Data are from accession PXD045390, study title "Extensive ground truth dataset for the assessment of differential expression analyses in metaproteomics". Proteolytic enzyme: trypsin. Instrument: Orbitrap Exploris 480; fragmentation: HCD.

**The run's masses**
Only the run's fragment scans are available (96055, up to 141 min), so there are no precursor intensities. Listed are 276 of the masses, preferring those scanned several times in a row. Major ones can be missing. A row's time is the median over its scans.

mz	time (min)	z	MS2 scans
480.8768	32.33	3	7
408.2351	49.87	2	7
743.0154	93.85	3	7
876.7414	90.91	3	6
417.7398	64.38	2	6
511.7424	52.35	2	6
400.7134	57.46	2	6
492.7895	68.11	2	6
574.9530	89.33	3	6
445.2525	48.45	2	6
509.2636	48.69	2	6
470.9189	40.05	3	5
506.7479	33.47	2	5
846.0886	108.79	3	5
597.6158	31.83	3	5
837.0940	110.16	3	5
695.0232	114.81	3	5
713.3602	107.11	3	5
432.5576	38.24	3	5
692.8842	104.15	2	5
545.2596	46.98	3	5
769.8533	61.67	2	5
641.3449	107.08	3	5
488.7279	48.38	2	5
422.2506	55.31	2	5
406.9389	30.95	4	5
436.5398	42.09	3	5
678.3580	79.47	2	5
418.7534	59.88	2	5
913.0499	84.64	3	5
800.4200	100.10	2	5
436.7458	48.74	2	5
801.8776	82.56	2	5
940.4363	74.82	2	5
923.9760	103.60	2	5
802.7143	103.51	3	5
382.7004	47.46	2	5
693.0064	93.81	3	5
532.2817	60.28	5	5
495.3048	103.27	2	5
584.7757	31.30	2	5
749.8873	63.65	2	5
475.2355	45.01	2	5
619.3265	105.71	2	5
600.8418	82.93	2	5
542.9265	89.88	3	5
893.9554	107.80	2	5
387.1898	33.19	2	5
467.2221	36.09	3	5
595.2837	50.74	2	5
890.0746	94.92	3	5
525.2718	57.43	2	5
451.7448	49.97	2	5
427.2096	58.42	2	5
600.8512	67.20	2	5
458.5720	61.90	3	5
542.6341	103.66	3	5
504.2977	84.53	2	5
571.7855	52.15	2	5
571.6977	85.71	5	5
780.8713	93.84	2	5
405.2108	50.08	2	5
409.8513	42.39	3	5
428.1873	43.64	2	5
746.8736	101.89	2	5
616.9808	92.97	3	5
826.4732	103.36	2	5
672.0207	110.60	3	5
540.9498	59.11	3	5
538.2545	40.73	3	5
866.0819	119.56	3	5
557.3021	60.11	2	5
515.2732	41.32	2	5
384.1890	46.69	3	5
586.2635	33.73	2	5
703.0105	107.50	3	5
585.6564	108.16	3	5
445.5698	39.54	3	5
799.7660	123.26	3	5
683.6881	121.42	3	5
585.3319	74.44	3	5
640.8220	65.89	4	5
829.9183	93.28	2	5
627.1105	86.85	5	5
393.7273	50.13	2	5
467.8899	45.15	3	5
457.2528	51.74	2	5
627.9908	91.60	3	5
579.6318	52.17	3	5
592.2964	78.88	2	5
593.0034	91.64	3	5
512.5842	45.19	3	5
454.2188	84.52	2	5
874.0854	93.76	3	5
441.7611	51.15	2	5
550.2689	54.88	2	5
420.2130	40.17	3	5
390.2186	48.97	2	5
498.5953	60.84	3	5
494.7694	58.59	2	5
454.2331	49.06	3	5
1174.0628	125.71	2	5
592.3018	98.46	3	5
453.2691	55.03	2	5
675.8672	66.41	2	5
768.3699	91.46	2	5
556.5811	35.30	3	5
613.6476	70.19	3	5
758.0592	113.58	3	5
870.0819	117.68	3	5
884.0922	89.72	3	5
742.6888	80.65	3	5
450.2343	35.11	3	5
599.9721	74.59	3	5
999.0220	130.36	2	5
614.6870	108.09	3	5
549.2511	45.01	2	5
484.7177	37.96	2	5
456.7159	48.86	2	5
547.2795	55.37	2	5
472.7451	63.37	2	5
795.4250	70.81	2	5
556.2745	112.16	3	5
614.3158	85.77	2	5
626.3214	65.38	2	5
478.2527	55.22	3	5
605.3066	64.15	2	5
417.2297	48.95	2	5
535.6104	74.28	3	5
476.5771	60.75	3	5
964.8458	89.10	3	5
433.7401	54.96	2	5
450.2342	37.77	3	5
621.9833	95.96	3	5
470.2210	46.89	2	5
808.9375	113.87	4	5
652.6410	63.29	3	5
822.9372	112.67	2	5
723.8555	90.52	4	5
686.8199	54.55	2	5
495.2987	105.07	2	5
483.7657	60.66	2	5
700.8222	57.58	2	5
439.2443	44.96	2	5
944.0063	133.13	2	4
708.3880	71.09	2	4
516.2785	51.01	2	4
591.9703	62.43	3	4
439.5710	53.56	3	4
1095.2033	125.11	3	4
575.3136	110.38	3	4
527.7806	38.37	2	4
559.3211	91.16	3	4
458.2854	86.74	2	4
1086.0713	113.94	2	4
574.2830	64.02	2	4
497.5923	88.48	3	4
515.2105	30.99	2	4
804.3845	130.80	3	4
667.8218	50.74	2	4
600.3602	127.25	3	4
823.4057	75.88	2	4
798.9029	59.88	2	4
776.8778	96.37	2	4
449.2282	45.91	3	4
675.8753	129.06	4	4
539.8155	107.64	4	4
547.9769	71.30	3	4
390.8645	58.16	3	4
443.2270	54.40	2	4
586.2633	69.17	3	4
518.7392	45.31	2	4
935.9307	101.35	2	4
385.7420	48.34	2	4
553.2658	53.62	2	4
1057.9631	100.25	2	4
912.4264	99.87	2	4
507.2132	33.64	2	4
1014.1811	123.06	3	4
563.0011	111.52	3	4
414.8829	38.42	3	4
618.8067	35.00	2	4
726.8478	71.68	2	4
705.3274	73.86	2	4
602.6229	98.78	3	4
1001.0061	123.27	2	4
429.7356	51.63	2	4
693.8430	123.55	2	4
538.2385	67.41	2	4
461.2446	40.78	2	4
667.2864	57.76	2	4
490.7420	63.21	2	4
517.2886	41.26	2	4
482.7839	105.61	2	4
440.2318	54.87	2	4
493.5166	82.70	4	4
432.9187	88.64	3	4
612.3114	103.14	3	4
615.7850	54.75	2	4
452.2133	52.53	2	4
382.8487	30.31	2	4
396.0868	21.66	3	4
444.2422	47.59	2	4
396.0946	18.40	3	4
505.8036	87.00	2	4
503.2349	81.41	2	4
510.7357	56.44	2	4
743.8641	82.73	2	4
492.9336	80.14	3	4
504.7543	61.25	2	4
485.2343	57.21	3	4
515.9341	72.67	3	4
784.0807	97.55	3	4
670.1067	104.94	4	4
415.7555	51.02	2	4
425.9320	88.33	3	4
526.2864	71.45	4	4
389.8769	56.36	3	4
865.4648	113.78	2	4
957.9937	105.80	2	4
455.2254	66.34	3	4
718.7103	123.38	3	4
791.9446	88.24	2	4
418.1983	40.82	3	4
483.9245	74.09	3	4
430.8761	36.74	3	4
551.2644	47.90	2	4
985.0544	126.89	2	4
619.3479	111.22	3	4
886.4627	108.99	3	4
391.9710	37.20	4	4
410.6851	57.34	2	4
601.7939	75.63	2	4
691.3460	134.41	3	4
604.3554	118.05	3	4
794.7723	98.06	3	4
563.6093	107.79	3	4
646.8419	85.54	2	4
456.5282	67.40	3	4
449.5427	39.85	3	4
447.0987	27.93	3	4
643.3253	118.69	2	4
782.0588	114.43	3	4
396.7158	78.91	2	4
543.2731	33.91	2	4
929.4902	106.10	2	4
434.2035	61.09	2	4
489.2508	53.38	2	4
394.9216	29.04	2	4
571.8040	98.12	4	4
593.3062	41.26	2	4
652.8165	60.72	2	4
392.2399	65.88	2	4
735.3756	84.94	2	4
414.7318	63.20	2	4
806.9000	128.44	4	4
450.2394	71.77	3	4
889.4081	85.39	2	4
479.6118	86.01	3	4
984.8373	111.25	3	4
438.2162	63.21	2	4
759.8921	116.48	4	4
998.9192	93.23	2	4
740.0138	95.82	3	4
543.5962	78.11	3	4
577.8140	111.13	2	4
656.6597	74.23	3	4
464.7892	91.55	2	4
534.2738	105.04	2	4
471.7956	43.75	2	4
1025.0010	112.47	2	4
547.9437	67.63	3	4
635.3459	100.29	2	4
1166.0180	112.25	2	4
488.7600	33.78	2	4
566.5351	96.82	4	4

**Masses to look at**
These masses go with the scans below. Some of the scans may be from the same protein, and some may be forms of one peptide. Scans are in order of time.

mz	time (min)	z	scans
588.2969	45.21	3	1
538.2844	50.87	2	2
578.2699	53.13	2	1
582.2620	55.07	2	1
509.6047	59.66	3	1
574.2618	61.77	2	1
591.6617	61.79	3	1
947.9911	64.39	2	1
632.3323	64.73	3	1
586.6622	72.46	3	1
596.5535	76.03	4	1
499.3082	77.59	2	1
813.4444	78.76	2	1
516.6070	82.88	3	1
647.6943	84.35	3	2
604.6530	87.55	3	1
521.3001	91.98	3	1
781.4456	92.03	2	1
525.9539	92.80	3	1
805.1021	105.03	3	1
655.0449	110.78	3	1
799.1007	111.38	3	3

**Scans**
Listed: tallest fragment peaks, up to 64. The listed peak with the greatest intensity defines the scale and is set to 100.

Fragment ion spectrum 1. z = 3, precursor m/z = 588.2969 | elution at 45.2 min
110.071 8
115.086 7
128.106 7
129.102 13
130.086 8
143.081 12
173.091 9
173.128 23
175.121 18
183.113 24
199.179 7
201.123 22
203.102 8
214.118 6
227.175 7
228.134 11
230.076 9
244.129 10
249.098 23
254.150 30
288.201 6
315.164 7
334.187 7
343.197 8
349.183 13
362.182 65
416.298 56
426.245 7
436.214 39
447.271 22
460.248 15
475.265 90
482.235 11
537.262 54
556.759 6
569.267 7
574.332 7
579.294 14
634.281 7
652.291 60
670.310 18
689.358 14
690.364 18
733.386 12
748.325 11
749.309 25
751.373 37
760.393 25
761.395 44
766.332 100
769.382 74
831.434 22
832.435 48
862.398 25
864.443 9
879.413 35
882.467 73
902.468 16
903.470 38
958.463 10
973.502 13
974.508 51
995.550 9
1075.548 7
Ions assigned:
mz,ion
175.121,y1 +R
349.183,y3 +SS
436.214,y4 +S
537.262,y5 +T
652.291,y6 +D
766.332,y7 +N
879.413,y8 +L
203.102,b2 +TT
482.235,b5 +AAH
569.267,b6 +S
670.310,b7 +T
769.382,b8 +V
882.467,b9 +I
995.550,b10 +L
634.281,y6-H2O
748.325,y7-H2O
749.309,y7-NH3
751.373,b8-H2O
115.086,internal-AA-CO
143.081,internal-AA
173.091,internal-TA
173.128,internal-TV-CO
183.113,internal-TV-H2O
199.179,internal-IL-CO
201.123,internal-TV
227.175,internal-IL
228.134,internal-LN
230.076,internal-ND
244.129,internal-TAA
110.071,immonium H
Possible identities:
1. TTAAHSTVILNDTSSSR isolated at M+2 (prob. 99%)
From: Heparinase II/III-like C-terminal domain-containing protein (RL4723, Q1MA34, Rhizobium johnstonii)

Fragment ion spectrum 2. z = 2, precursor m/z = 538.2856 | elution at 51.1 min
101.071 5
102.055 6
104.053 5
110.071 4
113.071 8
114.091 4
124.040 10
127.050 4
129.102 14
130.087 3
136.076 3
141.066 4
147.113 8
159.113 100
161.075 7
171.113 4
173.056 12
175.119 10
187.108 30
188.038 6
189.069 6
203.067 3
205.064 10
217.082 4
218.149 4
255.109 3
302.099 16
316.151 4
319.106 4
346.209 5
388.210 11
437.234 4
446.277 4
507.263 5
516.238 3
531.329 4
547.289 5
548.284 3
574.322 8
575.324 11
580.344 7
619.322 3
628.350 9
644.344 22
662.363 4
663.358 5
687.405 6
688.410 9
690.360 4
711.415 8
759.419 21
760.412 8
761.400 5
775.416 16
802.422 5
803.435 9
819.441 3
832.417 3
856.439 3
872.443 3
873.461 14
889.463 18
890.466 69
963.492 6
Ions assigned:
mz,ion
147.113,y1 +K
218.149,y2 +A
346.209,y3 +Q
574.322,y5 +EV
687.405,y6 +I
889.463,y8 +SD
187.108,b2 +SV
129.102,y1-H2O
130.087,y1-NH3
872.443,y8-NH3
159.113,a2
316.151,internal-SDI
101.071,immonium Q
102.055,immonium E
Possible identities:
1. SVSDIEVQAK (prob. 99%)
From: Probable septum site-determining protein MinC (minC, Q1M5J0, Rhizobium johnstonii)

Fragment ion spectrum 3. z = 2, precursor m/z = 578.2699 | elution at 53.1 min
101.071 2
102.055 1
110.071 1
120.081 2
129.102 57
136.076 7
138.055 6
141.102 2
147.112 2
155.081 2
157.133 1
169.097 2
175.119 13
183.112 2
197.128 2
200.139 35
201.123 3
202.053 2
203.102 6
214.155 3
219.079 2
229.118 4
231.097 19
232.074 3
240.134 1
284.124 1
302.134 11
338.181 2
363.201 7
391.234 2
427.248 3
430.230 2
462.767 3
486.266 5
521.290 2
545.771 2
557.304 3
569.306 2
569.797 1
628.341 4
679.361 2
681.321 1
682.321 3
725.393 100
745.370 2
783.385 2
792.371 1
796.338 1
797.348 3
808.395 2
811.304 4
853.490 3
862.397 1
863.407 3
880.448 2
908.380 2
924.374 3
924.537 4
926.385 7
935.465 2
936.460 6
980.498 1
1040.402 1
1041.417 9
Ions assigned: no assignments
Possible identities: unidentified

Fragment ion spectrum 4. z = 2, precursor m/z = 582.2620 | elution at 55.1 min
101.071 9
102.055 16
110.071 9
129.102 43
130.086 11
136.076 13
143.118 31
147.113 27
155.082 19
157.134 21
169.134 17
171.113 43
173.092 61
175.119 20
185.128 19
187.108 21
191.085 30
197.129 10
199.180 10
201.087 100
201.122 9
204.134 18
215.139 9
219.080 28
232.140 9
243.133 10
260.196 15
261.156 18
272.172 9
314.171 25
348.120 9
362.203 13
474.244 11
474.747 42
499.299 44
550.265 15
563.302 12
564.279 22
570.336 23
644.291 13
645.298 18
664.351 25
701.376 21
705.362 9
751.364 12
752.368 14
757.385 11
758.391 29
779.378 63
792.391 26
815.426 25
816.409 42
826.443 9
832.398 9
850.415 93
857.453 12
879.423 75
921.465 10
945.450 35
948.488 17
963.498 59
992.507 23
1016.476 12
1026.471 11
Ions assigned:
mz,ion
175.119,y1 +R
499.299,y4 +PNL
570.336,y5 +A
701.376,y6 +M
816.409,y7 +D
945.450,y8 +E
1016.476,y9 +A
219.080,b2 +M(ox)A
348.120,b3 +E
155.082,b2-CH4SO
191.085,a2
550.265,precursor-CH4SO^2
102.055,immonium E
Possible identities:
1. M(ox)AEDMAPNLR (prob. 99%)
From: Probable septum site-determining protein MinC (minC, Q1M5J0, Rhizobium johnstonii)
Likely co-fragmented peptide: AELADTTSDLK [z=2] - y1 147.113, b2 201.087, y2 260.196, b3 314.171, y5 563.302, y6 664.351, y7 779.378, y8 850.415, y9 963.498

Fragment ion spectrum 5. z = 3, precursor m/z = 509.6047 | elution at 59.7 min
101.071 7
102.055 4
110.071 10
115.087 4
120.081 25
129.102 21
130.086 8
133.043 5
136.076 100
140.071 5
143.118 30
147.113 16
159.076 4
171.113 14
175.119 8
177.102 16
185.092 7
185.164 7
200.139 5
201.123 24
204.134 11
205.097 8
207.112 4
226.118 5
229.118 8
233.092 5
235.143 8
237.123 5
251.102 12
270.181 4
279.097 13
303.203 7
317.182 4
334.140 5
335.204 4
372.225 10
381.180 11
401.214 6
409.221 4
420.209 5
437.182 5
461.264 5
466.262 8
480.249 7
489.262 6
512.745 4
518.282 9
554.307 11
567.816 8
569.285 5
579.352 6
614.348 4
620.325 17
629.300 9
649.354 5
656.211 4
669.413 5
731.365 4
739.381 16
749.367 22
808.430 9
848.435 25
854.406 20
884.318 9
Ions assigned:
mz,ion
147.113,y1 +K
372.225,y3 +PQ
614.348,y5 +EL
808.430,y7 +GH
461.264,y8^2 +L
518.282,y9^2 +N
567.816,y10^2 +V
649.354,y11^2 +Y
129.102,y1-H2O
130.086,y1-NH3
512.745,b9-H2O^2
569.285,b10-H2O^2
101.071,a1
102.055,immonium E
110.071,immonium H
136.076,immonium Y
Possible identities:
1. QTYVNLGHELPQK (prob. 99%)
From: Heparinase II/III-like C-terminal domain-containing protein (RL4723, Q1MA34, Rhizobium johnstonii)
Likely co-fragmented peptide: YDC(cam)LYVGK [z=2] - y2 204.134, b2 279.097, y3 303.203, y4 466.262, y5 579.352, y6 739.381, y7 854.406

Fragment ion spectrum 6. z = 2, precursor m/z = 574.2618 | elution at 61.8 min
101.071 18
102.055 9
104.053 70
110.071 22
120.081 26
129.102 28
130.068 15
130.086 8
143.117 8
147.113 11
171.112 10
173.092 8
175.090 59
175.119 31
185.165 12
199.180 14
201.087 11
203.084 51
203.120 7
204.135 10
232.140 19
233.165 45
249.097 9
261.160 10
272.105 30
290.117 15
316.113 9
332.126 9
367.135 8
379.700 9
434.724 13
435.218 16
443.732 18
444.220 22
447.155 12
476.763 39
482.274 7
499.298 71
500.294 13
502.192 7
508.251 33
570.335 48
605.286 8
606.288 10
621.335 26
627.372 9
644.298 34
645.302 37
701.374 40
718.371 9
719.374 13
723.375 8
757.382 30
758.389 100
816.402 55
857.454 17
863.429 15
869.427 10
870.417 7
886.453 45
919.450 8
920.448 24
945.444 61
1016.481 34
Against scan 4, the neutral mass is about 16.00 Da lighter. Recurring here: scan 4's y1, y4, y5, y6, y7, y8 and y9. Shifted by that mass: that scan's b2 to 203.084, b3 to 332.126.
Ions assigned:
mz,ion
175.119,y1 +R
499.298,y4 +PNL
570.335,y5 +A
701.374,y6 +M
816.402,y7 +D
945.444,y8 +E
1016.481,y9 +A
203.084,b2 +MA
332.126,b3 +E
447.155,b4 +D
482.274,y4-NH3
175.090,a2
316.113,internal-AED
102.055,immonium E
104.053,immonium M
Possible identities:
1. MAEDMAPNLR (prob. 90%)
From: Probable septum site-determining protein MinC (minC, Q1M5J0, Rhizobium johnstonii)
Likely co-fragmented peptide: GTMVLAEPDGR [z=2] - y2 232.140, b3 290.117, y4 444.220, y6 644.298, y7 757.382

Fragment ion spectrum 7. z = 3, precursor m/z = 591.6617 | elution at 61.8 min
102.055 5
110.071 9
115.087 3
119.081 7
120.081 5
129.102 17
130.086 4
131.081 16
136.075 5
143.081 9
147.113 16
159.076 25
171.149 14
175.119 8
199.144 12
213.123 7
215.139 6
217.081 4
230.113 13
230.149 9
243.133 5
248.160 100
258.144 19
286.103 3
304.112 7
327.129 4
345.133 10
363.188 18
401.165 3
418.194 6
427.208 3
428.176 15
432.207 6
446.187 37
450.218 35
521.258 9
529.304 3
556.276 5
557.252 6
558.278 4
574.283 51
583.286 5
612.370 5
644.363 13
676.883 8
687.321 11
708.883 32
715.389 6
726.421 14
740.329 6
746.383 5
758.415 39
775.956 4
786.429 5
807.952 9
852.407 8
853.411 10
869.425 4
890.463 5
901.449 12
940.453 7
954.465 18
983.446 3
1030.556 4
Ions assigned:
mz,ion
175.119,y1 +R
644.363,y11^2
708.883,y12^2 +E
758.415,y13^2 +V
807.952,y14^2 +V
159.076,b2 +SA
258.144,b3 +V
676.883,y12-CH4SO^2
726.421,y13-CH4SO^2
775.956,y14-CH4SO^2
521.258,b10-NH3^2
131.081,a2
230.149,a3
102.055,immonium E
Possible identities:
1. SAVVETRPAM(ox)QSIVIR (prob. 90%)
From: Probable septum site-determining protein MinC (minC, Q1M5J0, Rhizobium johnstonii)
Likely co-fragmented peptide: RLC(cam)QEAIDAGFNHIK [z=3] - y1 147.113, b4 558.278, b5 687.321, y6 715.389, y7 786.429, y8 901.449

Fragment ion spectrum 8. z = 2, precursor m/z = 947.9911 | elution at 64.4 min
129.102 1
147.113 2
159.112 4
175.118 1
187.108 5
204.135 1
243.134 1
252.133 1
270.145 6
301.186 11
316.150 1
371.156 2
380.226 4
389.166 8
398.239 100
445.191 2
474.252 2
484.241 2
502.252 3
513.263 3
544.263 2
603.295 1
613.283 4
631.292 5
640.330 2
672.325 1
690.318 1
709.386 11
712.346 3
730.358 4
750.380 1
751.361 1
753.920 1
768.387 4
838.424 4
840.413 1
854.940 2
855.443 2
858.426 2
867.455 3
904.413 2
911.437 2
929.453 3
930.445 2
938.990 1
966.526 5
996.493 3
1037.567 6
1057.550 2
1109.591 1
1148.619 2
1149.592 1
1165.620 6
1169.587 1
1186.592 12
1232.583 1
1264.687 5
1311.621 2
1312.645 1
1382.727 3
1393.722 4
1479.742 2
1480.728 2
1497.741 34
Relative to scan 2, the neutral mass is about 819.41 Da heavier. Shared peaks include that scan's b2 and y1. Shifted by that mass: scan 2's y2 to 1037.567 (y10 here), y3 to 1165.620 (y11 here), y5 to 1393.722 (y13 here).
Ions assigned:
mz,ion
147.113,y1 +K
204.135,y2 +G
301.186,y3 +P
398.239,y4 +P
513.263,y5 +D
709.386,y7 +PV
838.424,y8 +E
966.526,y9 +K
1037.567,y10 +A
1165.620,y11 +Q
1264.687,y12 +V
1393.722,y13 +E
753.920,y14^2 +I
854.940,y16^2 +SD
187.108,b2 +SV
389.166,b4 +SD
502.252,b5 +I
631.292,b6 +E
730.358,b7 +V
858.426,b8 +Q
929.453,b9 +A
1057.550,b10 +K
1186.592,b11 +E
1382.727,b13 +PV
1497.741,b14 +D
129.102,y1-H2O
380.226,y4-H2O
371.156,b4-H2O
484.241,b5-H2O
613.283,b6-H2O
712.346,b7-H2O
840.413,b8-H2O
911.437,b9-H2O
1479.742,b14-H2O
1480.728,b14-NH3
159.112,a2
474.252,a5
603.295,a6
938.990,precursor-H2O^2
243.134,internal-IE
252.133,internal-PPG
316.150,internal-SDI
445.191,internal-SDIE
855.443,y16^2 13C
Possible identities:
1. SVSDIEVQAKEPVDPPGK (prob. 99%)
From: Probable septum site-determining protein MinC (minC, Q1M5J0, Rhizobium johnstonii)

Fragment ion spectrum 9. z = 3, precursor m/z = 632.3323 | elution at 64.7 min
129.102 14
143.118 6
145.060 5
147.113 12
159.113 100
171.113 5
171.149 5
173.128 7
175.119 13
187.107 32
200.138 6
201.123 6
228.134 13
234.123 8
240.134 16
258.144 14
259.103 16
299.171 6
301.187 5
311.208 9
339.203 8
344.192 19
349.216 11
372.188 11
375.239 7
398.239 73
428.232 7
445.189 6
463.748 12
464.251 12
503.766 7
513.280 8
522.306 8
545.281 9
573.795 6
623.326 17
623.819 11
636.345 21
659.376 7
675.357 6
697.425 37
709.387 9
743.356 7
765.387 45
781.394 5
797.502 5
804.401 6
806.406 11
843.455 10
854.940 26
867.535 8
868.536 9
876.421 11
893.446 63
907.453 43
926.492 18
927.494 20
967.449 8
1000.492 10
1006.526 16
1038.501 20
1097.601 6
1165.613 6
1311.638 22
The same neutral mass as scan 8, at another charge and at about the same time. Recurring here: that scan's b2, y1, y3, y4, y7, y11 and y16^2.
Ions assigned:
mz,ion
147.113,y1 +K
301.187,y3 +PG
398.239,y4 +P
709.387,y7 +PVD
1165.613,y11
854.940,y16^2
187.107,b2 +SV
129.102,y1-H2O
159.113,a2
445.189,internal-SDIE
Possible identities:
1. SVSDIEVQAKEPVDPPGK (prob. 90%)
From: Probable septum site-determining protein MinC (minC, Q1M5J0, Rhizobium johnstonii)
Likely co-fragmented peptide: VQAYEGVC(cam)IAR [z=2] - y1 175.119, b2 228.134, b3 299.171, y6 675.357, y7 804.401, y9 1038.501

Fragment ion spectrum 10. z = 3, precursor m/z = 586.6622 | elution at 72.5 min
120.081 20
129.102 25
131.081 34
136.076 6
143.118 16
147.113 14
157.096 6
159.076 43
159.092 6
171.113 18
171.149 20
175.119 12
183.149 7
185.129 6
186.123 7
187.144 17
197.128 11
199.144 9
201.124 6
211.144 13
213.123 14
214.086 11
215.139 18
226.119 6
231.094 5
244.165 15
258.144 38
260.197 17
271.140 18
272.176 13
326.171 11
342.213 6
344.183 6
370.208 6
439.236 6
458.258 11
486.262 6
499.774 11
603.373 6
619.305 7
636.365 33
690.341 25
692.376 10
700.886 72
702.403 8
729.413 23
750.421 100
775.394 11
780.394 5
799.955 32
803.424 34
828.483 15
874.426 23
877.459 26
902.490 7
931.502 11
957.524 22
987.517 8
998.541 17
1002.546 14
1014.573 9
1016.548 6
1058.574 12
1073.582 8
Ions assigned:
mz,ion
175.119,y1 +R
1014.573,y9
636.365,y11^2 +TR
700.886,y12^2 +E
750.421,y13^2 +V
799.955,y14^2 +V
159.076,b2 +SA
258.144,b3 +V
692.376,y12-NH3^2
131.081,a2
Possible identities:
1. SAVVETRPAMQSIVIR isolated at M+1 (prob. 90%)
From: Probable septum site-determining protein MinC (minC, Q1M5J0, Rhizobium johnstonii)

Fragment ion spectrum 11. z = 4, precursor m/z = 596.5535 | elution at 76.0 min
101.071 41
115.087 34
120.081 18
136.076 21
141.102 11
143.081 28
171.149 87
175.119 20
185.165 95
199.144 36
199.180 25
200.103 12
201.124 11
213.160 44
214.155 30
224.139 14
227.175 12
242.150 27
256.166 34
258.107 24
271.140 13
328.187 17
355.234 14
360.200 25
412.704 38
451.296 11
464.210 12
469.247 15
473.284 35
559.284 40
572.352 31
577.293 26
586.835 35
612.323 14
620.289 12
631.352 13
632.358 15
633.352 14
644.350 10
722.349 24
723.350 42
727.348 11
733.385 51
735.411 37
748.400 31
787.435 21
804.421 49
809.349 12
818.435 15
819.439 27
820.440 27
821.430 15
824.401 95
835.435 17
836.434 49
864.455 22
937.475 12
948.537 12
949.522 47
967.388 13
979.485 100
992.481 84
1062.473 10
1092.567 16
Ions assigned:
mz,ion
175.119,y1 +R
612.323,y6
727.348,y7 +D
824.401,y8 +P
412.704,y8^2
469.247,y9^2 +L
143.081,b2 +AA
271.140,b3 +Q
723.350,b13^2
115.087,a2
101.071,immonium Q
120.081,immonium F
Possible identities:
1. AAQALDREFDSQILPDGGHVSR isolated at M+1 (prob. 90%)
From: Heparinase II/III-like C-terminal domain-containing protein (RL4723, Q1MA34, Rhizobium johnstonii)

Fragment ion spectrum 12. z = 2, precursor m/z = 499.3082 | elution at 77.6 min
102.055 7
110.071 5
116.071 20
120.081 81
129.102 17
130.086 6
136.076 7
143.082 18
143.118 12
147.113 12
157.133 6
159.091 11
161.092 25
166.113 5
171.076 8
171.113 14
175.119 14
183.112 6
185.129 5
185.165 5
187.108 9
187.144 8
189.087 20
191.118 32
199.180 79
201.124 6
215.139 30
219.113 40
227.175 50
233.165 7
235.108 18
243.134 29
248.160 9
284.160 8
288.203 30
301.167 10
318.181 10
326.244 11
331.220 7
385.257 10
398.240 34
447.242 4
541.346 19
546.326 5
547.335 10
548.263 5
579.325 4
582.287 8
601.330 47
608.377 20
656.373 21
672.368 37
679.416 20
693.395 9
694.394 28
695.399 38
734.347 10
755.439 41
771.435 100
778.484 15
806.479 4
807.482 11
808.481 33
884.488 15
Ions assigned:
mz,ion
175.119,y1 +R
288.203,y2 +L
601.330,y5 +PTD
301.167,y5^2
672.368,y6 +A
771.435,y7 +V
227.175,b2 +LI
326.244,b3 +V
199.180,a2
Possible identities:
1. LIVAPTDLR (prob. 95%)
From: Heparinase II/III-like C-terminal domain-containing protein (RL4723, Q1MA34, Rhizobium johnstonii)
Likely co-fragmented peptide: IEVDGVPIR [z=2] - b2 243.134, y3 385.257, y5 541.346, y6 656.373, y7 755.439, y8 884.488

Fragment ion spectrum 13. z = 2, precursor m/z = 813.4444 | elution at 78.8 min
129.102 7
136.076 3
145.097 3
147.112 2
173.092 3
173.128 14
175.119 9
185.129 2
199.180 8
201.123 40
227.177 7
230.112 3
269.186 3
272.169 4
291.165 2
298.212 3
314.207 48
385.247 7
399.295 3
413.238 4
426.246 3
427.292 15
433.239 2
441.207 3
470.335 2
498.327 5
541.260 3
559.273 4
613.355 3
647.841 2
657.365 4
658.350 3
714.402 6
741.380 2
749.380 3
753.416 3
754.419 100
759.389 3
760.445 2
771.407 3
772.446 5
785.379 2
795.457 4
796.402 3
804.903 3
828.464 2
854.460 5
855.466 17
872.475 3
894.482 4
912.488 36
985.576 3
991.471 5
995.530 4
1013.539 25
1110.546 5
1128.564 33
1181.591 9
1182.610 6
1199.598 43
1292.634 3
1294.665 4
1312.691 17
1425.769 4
Ions assigned:
mz,ion
175.119,y1 +R
657.365,y7
754.419,y8 +P
855.466,y9 +T
912.488,y10 +G
1013.539,y11 +T
1128.564,y12 +D
1199.598,y13 +A
1312.691,y14 +I
1425.769,y15 +I
201.123,b2 +TV
314.207,b3 +I
427.292,b4 +I
498.327,b5 +A
613.355,b6 +D
714.402,b7 +T
872.475,b9 +GT
894.482,y10-H2O
995.530,y11-H2O
1110.546,y12-H2O
1181.591,y13-H2O
1294.665,y14-H2O
647.841,y14-H2O^2
753.416,b8-H2O
854.460,b9-H2O
173.128,a2
399.295,a4
470.335,a5
185.129,internal-IA
199.180,internal-II-CO
227.177,internal-II
298.212,internal-IIA
413.238,internal-IIAD
Possible identities:
1. TVIIADTGTPPSGGALR (prob. 99%)
From: Heparinase II/III-like C-terminal domain-containing protein (RL4723, Q1MA34, Rhizobium johnstonii)

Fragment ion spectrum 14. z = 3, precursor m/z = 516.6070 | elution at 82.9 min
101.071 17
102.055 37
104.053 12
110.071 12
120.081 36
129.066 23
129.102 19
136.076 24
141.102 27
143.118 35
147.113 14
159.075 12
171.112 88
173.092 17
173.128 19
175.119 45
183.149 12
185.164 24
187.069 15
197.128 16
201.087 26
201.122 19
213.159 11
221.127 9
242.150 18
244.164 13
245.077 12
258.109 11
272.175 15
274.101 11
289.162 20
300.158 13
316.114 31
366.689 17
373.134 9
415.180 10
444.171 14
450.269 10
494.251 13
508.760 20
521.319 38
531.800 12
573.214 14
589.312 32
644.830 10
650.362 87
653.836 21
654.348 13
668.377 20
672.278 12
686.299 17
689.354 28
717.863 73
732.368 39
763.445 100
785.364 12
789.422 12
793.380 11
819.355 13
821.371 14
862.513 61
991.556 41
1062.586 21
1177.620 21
Ions assigned:
mz,ion
175.119,y1 +R
521.319,y4 +AFK
650.362,y5 +E
763.445,y6 +I
862.513,y7 +V
991.556,y8 +E
1062.586,y9 +A
531.800,y9^2
1177.620,y10 +D
589.312,y10^2
653.836,y11^2 +E
689.354,y12^2 +A
717.863,y13^2 +G
171.112,b2 +LG
242.150,b3 +A
686.299,b7
785.364,b8 +V
644.830,y11-H2O^2
143.118,a2
101.071,internal-GA-CO
129.066,internal-GA
159.075,internal-DA-CO
173.092,internal-AE-CO
185.164,internal-VI-CO
187.069,internal-DA
201.087,internal-AE
213.159,internal-VI
245.077,internal-ED
258.109,internal-GAE
300.158,internal-AEV
316.114,internal-AED
373.134,internal-GAED
415.180,internal-DAEV
102.055,immonium E
120.081,immonium F
Possible identities:
1. LGAEDAEVIEAFKR (prob. 99%)
From: Uncharacterized protein (pRL110198, Q1M6I8, Rhizobium johnstonii)

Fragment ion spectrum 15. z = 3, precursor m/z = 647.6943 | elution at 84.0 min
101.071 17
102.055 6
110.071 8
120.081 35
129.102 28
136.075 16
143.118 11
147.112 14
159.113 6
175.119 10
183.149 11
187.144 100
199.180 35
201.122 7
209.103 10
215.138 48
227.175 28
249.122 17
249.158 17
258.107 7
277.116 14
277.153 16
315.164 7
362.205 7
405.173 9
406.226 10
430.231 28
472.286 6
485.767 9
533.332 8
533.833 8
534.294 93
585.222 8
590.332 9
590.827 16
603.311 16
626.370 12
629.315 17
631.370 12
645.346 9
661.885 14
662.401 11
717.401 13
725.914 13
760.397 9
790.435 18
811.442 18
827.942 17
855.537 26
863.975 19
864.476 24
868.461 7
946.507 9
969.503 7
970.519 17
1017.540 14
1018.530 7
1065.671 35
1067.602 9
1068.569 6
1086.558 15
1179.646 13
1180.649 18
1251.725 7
Ions assigned:
mz,ion
147.112,y1 +K
533.332,y5
855.537,y8 +PKP
1065.671,y10 +PL
1251.725,y12 +GE
626.370,y12^2
661.885,y13^2 +A
725.914,y14^2 +Q
790.435,y15^2 +E
863.975,y16^2 +F
215.138,b2 +TL
362.205,b3 +F
1086.558,b10
129.102,y1-H2O
717.401,y14-NH3^2
187.144,a2
258.107,internal-AGE
405.173,internal-FEQ
101.071,immonium Q
102.055,immonium E
120.081,immonium F
864.476,y16^2 13C
Possible identities:
1. TLFEQAGEPLPKPTATLK (prob. 99%)
From: Substrate-binding component of ABC transporter (pRL120685, Q1M3D1, Rhizobium johnstonii)

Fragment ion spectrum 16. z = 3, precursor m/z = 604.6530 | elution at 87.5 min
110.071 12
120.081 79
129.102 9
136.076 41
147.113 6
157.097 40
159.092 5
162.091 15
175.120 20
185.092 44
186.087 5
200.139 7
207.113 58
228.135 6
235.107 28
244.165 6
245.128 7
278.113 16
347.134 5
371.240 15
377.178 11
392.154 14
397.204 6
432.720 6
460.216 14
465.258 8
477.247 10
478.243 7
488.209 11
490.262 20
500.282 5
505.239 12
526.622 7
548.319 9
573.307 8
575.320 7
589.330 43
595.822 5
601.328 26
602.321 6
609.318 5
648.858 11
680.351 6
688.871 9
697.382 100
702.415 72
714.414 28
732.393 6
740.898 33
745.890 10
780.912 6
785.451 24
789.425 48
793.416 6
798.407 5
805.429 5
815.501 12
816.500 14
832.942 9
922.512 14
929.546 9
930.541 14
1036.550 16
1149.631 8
Ions assigned:
mz,ion
175.120,y1 +R
371.240,y3 +PV
500.282,y4 +E
601.328,y5 +T
714.414,y6 +I
785.451,y7 +A
922.512,y8 +H
1036.550,y9 +N
1149.631,y10 +L
575.320,y10^2
648.858,y11^2 +F
697.382,y12^2 +P
740.898,y13^2 +S
789.425,y14^2 +P
526.622,y14^3
832.942,y15^2 +S
235.107,b2 +FS
688.871,y12-NH3^2
732.393,y13-NH3^2
780.912,y14-NH3^2
207.113,a2
157.097,internal-SP-CO
185.092,internal-SP
200.139,internal-LN-CO
228.135,internal-LN
245.128,internal-PF
609.318,internal-PFLNH
680.351,internal-PFLNHA
110.071,immonium H
120.081,immonium F
Possible identities:
1. FSPSPFLNHAITEPVR (prob. 99%)
From: Heparinase II/III-like C-terminal domain-containing protein (RL4723, Q1MA34, Rhizobium johnstonii)
Likely co-fragmented peptide: GGYNIIVLSDR [z=2] - b3 278.113, y3 377.178, b4 392.154, y4 490.262, b5 505.239, y5 589.330, y6 702.415, y7 815.501, y8 929.546

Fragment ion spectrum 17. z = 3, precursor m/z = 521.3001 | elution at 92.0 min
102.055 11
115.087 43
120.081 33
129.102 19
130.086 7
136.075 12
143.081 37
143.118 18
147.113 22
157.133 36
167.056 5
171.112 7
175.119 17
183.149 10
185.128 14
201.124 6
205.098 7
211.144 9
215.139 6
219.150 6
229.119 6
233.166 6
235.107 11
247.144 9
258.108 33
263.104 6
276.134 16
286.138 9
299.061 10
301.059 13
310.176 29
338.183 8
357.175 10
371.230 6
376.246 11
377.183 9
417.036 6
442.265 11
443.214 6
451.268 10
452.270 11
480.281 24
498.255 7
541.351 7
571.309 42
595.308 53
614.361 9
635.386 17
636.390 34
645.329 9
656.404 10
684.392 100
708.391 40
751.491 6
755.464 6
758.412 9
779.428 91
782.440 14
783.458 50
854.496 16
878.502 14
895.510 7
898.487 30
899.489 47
Ions assigned:
mz,ion
147.113,y1 +K
310.176,y2 +Y
480.281,y4 +GI
595.308,y5 +D
708.391,y6 +I
779.428,y7 +A
878.502,y8 +V
371.230,b3 +KLE
442.265,b4 +A
571.309,b5 +E
684.392,b6 +L
783.458,b7 +V
854.496,b8 +A
129.102,y1-H2O
130.086,y1-NH3
755.464,a7
143.118,internal-VA-CO
157.133,internal-AI-CO
171.112,internal-VA
185.128,internal-AI
201.124,internal-ID-CO
229.119,internal-ID
286.138,internal-IDG
357.175,internal-AIDG
443.214,internal-LEAE
102.055,immonium E
136.075,immonium Y
Possible identities:
1. KLEAELVAIDGIYK (prob. 99%)
From: Probable septum site-determining protein MinC (minC, Q1M5J0, Rhizobium johnstonii)

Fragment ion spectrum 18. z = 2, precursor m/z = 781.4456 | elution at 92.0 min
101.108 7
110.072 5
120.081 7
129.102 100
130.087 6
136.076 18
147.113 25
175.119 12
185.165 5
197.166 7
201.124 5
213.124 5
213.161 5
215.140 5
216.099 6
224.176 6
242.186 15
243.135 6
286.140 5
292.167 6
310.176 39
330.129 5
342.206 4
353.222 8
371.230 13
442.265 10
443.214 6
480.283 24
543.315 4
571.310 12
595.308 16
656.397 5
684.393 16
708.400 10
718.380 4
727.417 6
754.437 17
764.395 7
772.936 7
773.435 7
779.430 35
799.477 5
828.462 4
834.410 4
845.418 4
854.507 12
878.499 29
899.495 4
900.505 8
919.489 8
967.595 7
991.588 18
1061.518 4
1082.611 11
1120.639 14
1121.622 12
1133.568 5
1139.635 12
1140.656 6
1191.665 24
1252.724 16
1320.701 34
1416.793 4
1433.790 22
The same neutral mass as scan 17, in a different charge state and at about the same time. Shared peaks include scan 17's b8, y1, y2, y4, y5, y6, y7 and y8.
Ions assigned:
mz,ion
147.113,y1 +K
310.176,y2 +Y
480.283,y4 +GI
595.308,y5 +D
708.400,y6 +I
779.430,y7 +A
878.499,y8 +V
991.588,y9 +L
1120.639,y10 +E
1191.665,y11 +A
1320.701,y12 +E
1433.790,y13 +L
242.186,b2 +KL
371.230,b3 +E
442.265,b4 +A
571.310,b5 +E
684.393,b6 +L
854.507,b8 +VA
967.595,b9 +I
1082.611,b10 +D
1139.635,b11 +G
1252.724,b12 +I
129.102,y1-H2O
130.087,y1-NH3
292.167,y2-H2O
224.176,b2-H2O
353.222,b3-H2O
1121.622,b11-H2O
101.108,a1
543.315,a5
656.397,a6
772.936,precursor-NH3^2
185.165,internal-LV-CO
213.161,internal-LV
215.140,internal-LE-CO
243.135,internal-LE
286.140,internal-IDG
330.129,internal-EAE
443.214,internal-LEAE
136.076,immonium Y
773.435,precursor-NH3^2 13C
Possible identities:
1. KLEAELVAIDGIYK (prob. 99%)
From: Probable septum site-determining protein MinC (minC, Q1M5J0, Rhizobium johnstonii)

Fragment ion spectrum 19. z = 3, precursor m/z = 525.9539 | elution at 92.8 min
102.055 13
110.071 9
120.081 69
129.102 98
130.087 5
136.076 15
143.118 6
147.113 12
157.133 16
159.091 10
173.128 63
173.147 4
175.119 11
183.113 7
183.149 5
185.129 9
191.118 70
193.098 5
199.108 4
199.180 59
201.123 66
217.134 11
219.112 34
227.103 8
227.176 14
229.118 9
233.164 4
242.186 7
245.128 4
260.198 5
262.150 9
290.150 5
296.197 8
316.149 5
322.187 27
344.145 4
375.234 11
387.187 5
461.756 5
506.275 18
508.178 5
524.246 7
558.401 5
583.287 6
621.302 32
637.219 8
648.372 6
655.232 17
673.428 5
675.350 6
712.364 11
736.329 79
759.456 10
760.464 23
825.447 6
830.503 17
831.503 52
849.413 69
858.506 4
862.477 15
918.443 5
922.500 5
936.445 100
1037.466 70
Ions assigned:
mz,ion
175.119,y1 +R
322.187,y2 +F
219.112,y3^2 +D
524.246,y4 +S
1037.466,y8
583.287,y9^2 +K
675.350,y11^2 +AL
227.176,b2 +LI
199.180,a2
102.055,immonium E
120.081,immonium F
159.091,immonium W
Possible identities:
1. LIALKPETWSDFR (prob. 99%)
From: Uncharacterized protein (pRL110198, Q1M6I8, Rhizobium johnstonii)
Likely co-fragmented peptide: ISIDDMLSR [z=2] - b2 201.123, y2 262.150, y3 375.234, y4 506.275, y5 621.302, y6 736.329, y7 849.413, y8 936.445

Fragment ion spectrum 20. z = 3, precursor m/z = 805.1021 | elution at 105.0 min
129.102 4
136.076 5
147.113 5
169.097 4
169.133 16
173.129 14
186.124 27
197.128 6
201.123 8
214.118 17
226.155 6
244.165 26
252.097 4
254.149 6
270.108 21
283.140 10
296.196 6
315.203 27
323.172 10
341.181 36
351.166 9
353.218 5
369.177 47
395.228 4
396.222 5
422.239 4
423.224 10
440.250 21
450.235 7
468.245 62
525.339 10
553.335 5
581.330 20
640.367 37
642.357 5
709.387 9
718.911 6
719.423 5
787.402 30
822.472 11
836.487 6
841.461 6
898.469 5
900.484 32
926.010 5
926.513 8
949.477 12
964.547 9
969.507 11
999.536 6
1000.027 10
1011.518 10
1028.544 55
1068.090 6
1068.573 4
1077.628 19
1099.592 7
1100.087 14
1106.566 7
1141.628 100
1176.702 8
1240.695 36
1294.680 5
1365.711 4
Ions assigned:
mz,ion
147.113,y1 +K
525.339,y5
926.010,y19^2
999.536,y20^2 +M(ox)
1099.592,y22^2 +SI
214.118,b2 +NV
129.102,y1-H2O
283.140,b3-H2O
396.222,b4-H2O
186.124,a2
926.513,y19^2 13C
1100.087,y22^2 13C
Possible identities:
1. NVSIM(ox)GIEGARPSILGSGMPPALK isolated at M+2 (prob. 30%)
2. NVSIMGIEGARPSILGSGM(ox)PPALK isolated at M+2 (prob. 30%)
From: Probable septum site-determining protein MinC (minC, Q1M5J0, Rhizobium johnstonii), if the peptide is right

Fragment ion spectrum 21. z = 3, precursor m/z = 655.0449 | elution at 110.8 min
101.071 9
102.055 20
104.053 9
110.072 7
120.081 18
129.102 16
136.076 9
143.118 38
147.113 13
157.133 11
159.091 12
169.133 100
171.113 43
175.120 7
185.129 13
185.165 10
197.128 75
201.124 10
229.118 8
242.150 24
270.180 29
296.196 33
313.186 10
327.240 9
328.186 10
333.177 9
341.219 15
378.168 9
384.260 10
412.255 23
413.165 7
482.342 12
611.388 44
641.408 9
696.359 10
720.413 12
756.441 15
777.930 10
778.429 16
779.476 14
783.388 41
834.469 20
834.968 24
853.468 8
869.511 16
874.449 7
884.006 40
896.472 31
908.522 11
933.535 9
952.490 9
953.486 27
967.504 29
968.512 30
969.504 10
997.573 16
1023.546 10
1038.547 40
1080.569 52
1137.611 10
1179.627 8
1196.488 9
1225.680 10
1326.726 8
Ions assigned:
mz,ion
147.113,y1 +K
641.408,y5
756.441,y6 +D
869.511,y7 +I
997.573,y8 +Q
1225.680,y10 +DL
1326.726,y11 +T
720.413,y12^2 +L
777.930,y13^2 +D
834.469,y14^2 +L
884.006,y15^2 +V
933.535,y16^2 +V
197.128,b2 +PV
296.196,b3 +V
853.468,b8
129.102,y1-H2O
169.133,a2
328.186,internal-VLD
101.071,immonium Q
778.429,y13^2 13C
834.968,y14^2 13C
Possible identities:
1. PVVLDLTDLQIDRPQLK (prob. 99%)
From: Probable septum site-determining protein MinC (minC, Q1M5J0, Rhizobium johnstonii)

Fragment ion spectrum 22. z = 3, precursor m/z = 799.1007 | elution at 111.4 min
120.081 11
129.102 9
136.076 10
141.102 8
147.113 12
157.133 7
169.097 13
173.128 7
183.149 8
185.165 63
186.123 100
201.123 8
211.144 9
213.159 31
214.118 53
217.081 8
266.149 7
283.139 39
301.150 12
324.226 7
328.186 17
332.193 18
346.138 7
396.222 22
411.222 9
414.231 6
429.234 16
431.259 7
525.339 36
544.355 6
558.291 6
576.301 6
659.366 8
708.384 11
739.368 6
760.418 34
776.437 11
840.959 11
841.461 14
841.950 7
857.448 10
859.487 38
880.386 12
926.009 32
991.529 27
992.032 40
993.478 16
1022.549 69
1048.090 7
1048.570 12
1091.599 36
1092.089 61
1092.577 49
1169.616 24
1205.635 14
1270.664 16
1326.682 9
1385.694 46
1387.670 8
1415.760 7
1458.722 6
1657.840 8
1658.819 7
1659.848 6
Ions assigned:
mz,ion
147.113,y1 +K
525.339,y5
857.448,y9
429.234,y9^2
776.437,y16^2
840.959,y17^2 +E
926.009,y19^2 +GI
991.529,y20^2 +M
1091.599,y22^2 +SI
214.118,b2 +NV
301.150,b3 +S
414.231,b4 +I
841.950,b17^2
129.102,y1-H2O
283.139,b3-H2O
396.222,b4-H2O
186.123,a2
266.149,internal-PPA
841.461,y17^2 13C
992.032,y20^2 13C
Possible identities:
1. NVSIMGIEGARPSILGSGMPPALK (prob. 90%)
From: Probable septum site-determining protein MinC (minC, Q1M5J0, Rhizobium johnstonii)

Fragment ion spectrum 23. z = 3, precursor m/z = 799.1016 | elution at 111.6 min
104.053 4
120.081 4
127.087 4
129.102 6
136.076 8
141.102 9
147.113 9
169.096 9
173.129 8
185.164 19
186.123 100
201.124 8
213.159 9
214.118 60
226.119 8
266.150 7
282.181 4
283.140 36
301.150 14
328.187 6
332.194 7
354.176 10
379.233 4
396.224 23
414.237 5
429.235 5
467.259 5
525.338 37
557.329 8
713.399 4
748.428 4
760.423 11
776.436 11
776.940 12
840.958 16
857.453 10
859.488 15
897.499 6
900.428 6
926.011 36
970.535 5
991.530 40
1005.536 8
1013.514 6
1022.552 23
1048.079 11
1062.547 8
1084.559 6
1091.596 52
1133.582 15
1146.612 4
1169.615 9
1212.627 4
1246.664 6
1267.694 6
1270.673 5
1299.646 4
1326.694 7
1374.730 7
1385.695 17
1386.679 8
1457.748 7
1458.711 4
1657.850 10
The same precursor as scan 22 and at about the same time. The peaks in common include scan 22's y5, y9, y9^2, y16^2, y17^2, y19^2, y20^2 and y22^2.
Ions assigned:
mz,ion
147.113,y1 +K
525.338,y5
713.399,y7 +GM
857.453,y9 +GS
429.235,y9^2
970.535,y10 +L
1267.694,y13 +PSI
776.436,y16^2 +GAR
840.958,y17^2 +E
897.499,y18^2 +I
926.011,y19^2 +G
991.530,y20^2 +M
1048.079,y21^2 +I
1091.596,y22^2 +S
214.118,b2 +NV
301.150,b3 +S
414.237,b4 +I
129.102,y1-H2O
283.140,b3-H2O
396.224,b4-H2O
186.123,a2
141.102,internal-PA-CO
169.096,internal-PA
173.129,internal-SI-CO
201.124,internal-SI
266.150,internal-PPA
282.181,internal-PAL
379.233,internal-PPAL
104.053,immonium M
776.940,y16^2 13C
Possible identities:
1. NVSIMGIEGARPSILGSGMPPALK (prob. 99%)
From: Probable septum site-determining protein MinC (minC, Q1M5J0, Rhizobium johnstonii)

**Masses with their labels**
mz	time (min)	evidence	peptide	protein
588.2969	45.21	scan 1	TTAAHSTVILNDTSSSR isolated at M+2	Heparinase II/III-like C-terminal domain-containing protein (Q1MA34)
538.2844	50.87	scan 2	SVSDIEVQAK	minC
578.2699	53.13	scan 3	unlabelled	-
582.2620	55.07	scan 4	M(ox)AEDMAPNLR	minC
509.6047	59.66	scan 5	QTYVNLGHELPQK	Heparinase II/III-like C-terminal domain-containing protein (Q1MA34)
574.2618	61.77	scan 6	MAEDMAPNLR	minC
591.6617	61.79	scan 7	SAVVETRPAM(ox)QSIVIR	minC
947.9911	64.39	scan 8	SVSDIEVQAKEPVDPPGK	minC
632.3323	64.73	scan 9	SVSDIEVQAKEPVDPPGK	minC
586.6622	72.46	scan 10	SAVVETRPAMQSIVIR isolated at M+1	minC
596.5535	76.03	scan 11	AAQALDREFDSQILPDGGHVSR isolated at M+1	Heparinase II/III-like C-terminal domain-containing protein (Q1MA34)
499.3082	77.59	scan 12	LIVAPTDLR	Heparinase II/III-like C-terminal domain-containing protein (Q1MA34)
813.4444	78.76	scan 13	TVIIADTGTPPSGGALR	Heparinase II/III-like C-terminal domain-containing protein (Q1MA34)
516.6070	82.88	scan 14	LGAEDAEVIEAFKR	Uncharacterized protein (Q1M6I8)
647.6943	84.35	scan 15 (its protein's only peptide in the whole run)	TLFEQAGEPLPKPTATLK	Substrate-binding component of ABC transporter (Q1M3D1) (rests on one peptide)
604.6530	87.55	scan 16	FSPSPFLNHAITEPVR	Heparinase II/III-like C-terminal domain-containing protein (Q1MA34)
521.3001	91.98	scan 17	KLEAELVAIDGIYK	minC
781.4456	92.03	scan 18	KLEAELVAIDGIYK	minC
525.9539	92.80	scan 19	LIALKPETWSDFR	Uncharacterized protein (Q1M6I8)
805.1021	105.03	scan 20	NVSIM(ox)GIEGARPSILGSGMPPALK isolated at M+2 (only a guess)	minC, if the peptide is right
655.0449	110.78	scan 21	PVVLDLTDLQIDRPQLK	minC
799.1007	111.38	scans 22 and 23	NVSIMGIEGARPSILGSGMPPALK	minC

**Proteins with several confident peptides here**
- Scans 1, 5, 11, 12, 13 and 16: 6 peptides of Heparinase II/III-like C-terminal domain-containing protein (RL4723, Q1MA34, Rhizobium johnstonii). These scans cover residues 41-49, 212-233, 250-262, 328-344 and 382-414 of its 557 residues.
- Scans 2, 4, 6, 7, 8, 9, 10, 17, 18, 21, 22 and 23: 7 peptides of Probable septum site-determining protein MinC (minC, Q1M5J0, Rhizobium johnstonii). These scans cover residues 51-67, 77-100, 104-137 and 197-220 of its 239 residues. Scan 20 may belong here too.
- Scans 14 and 19: 2 peptides of Uncharacterized protein (pRL110198, Q1M6I8, Rhizobium johnstonii). These scans cover residues 206-218 and 238-251 of its 259 residues.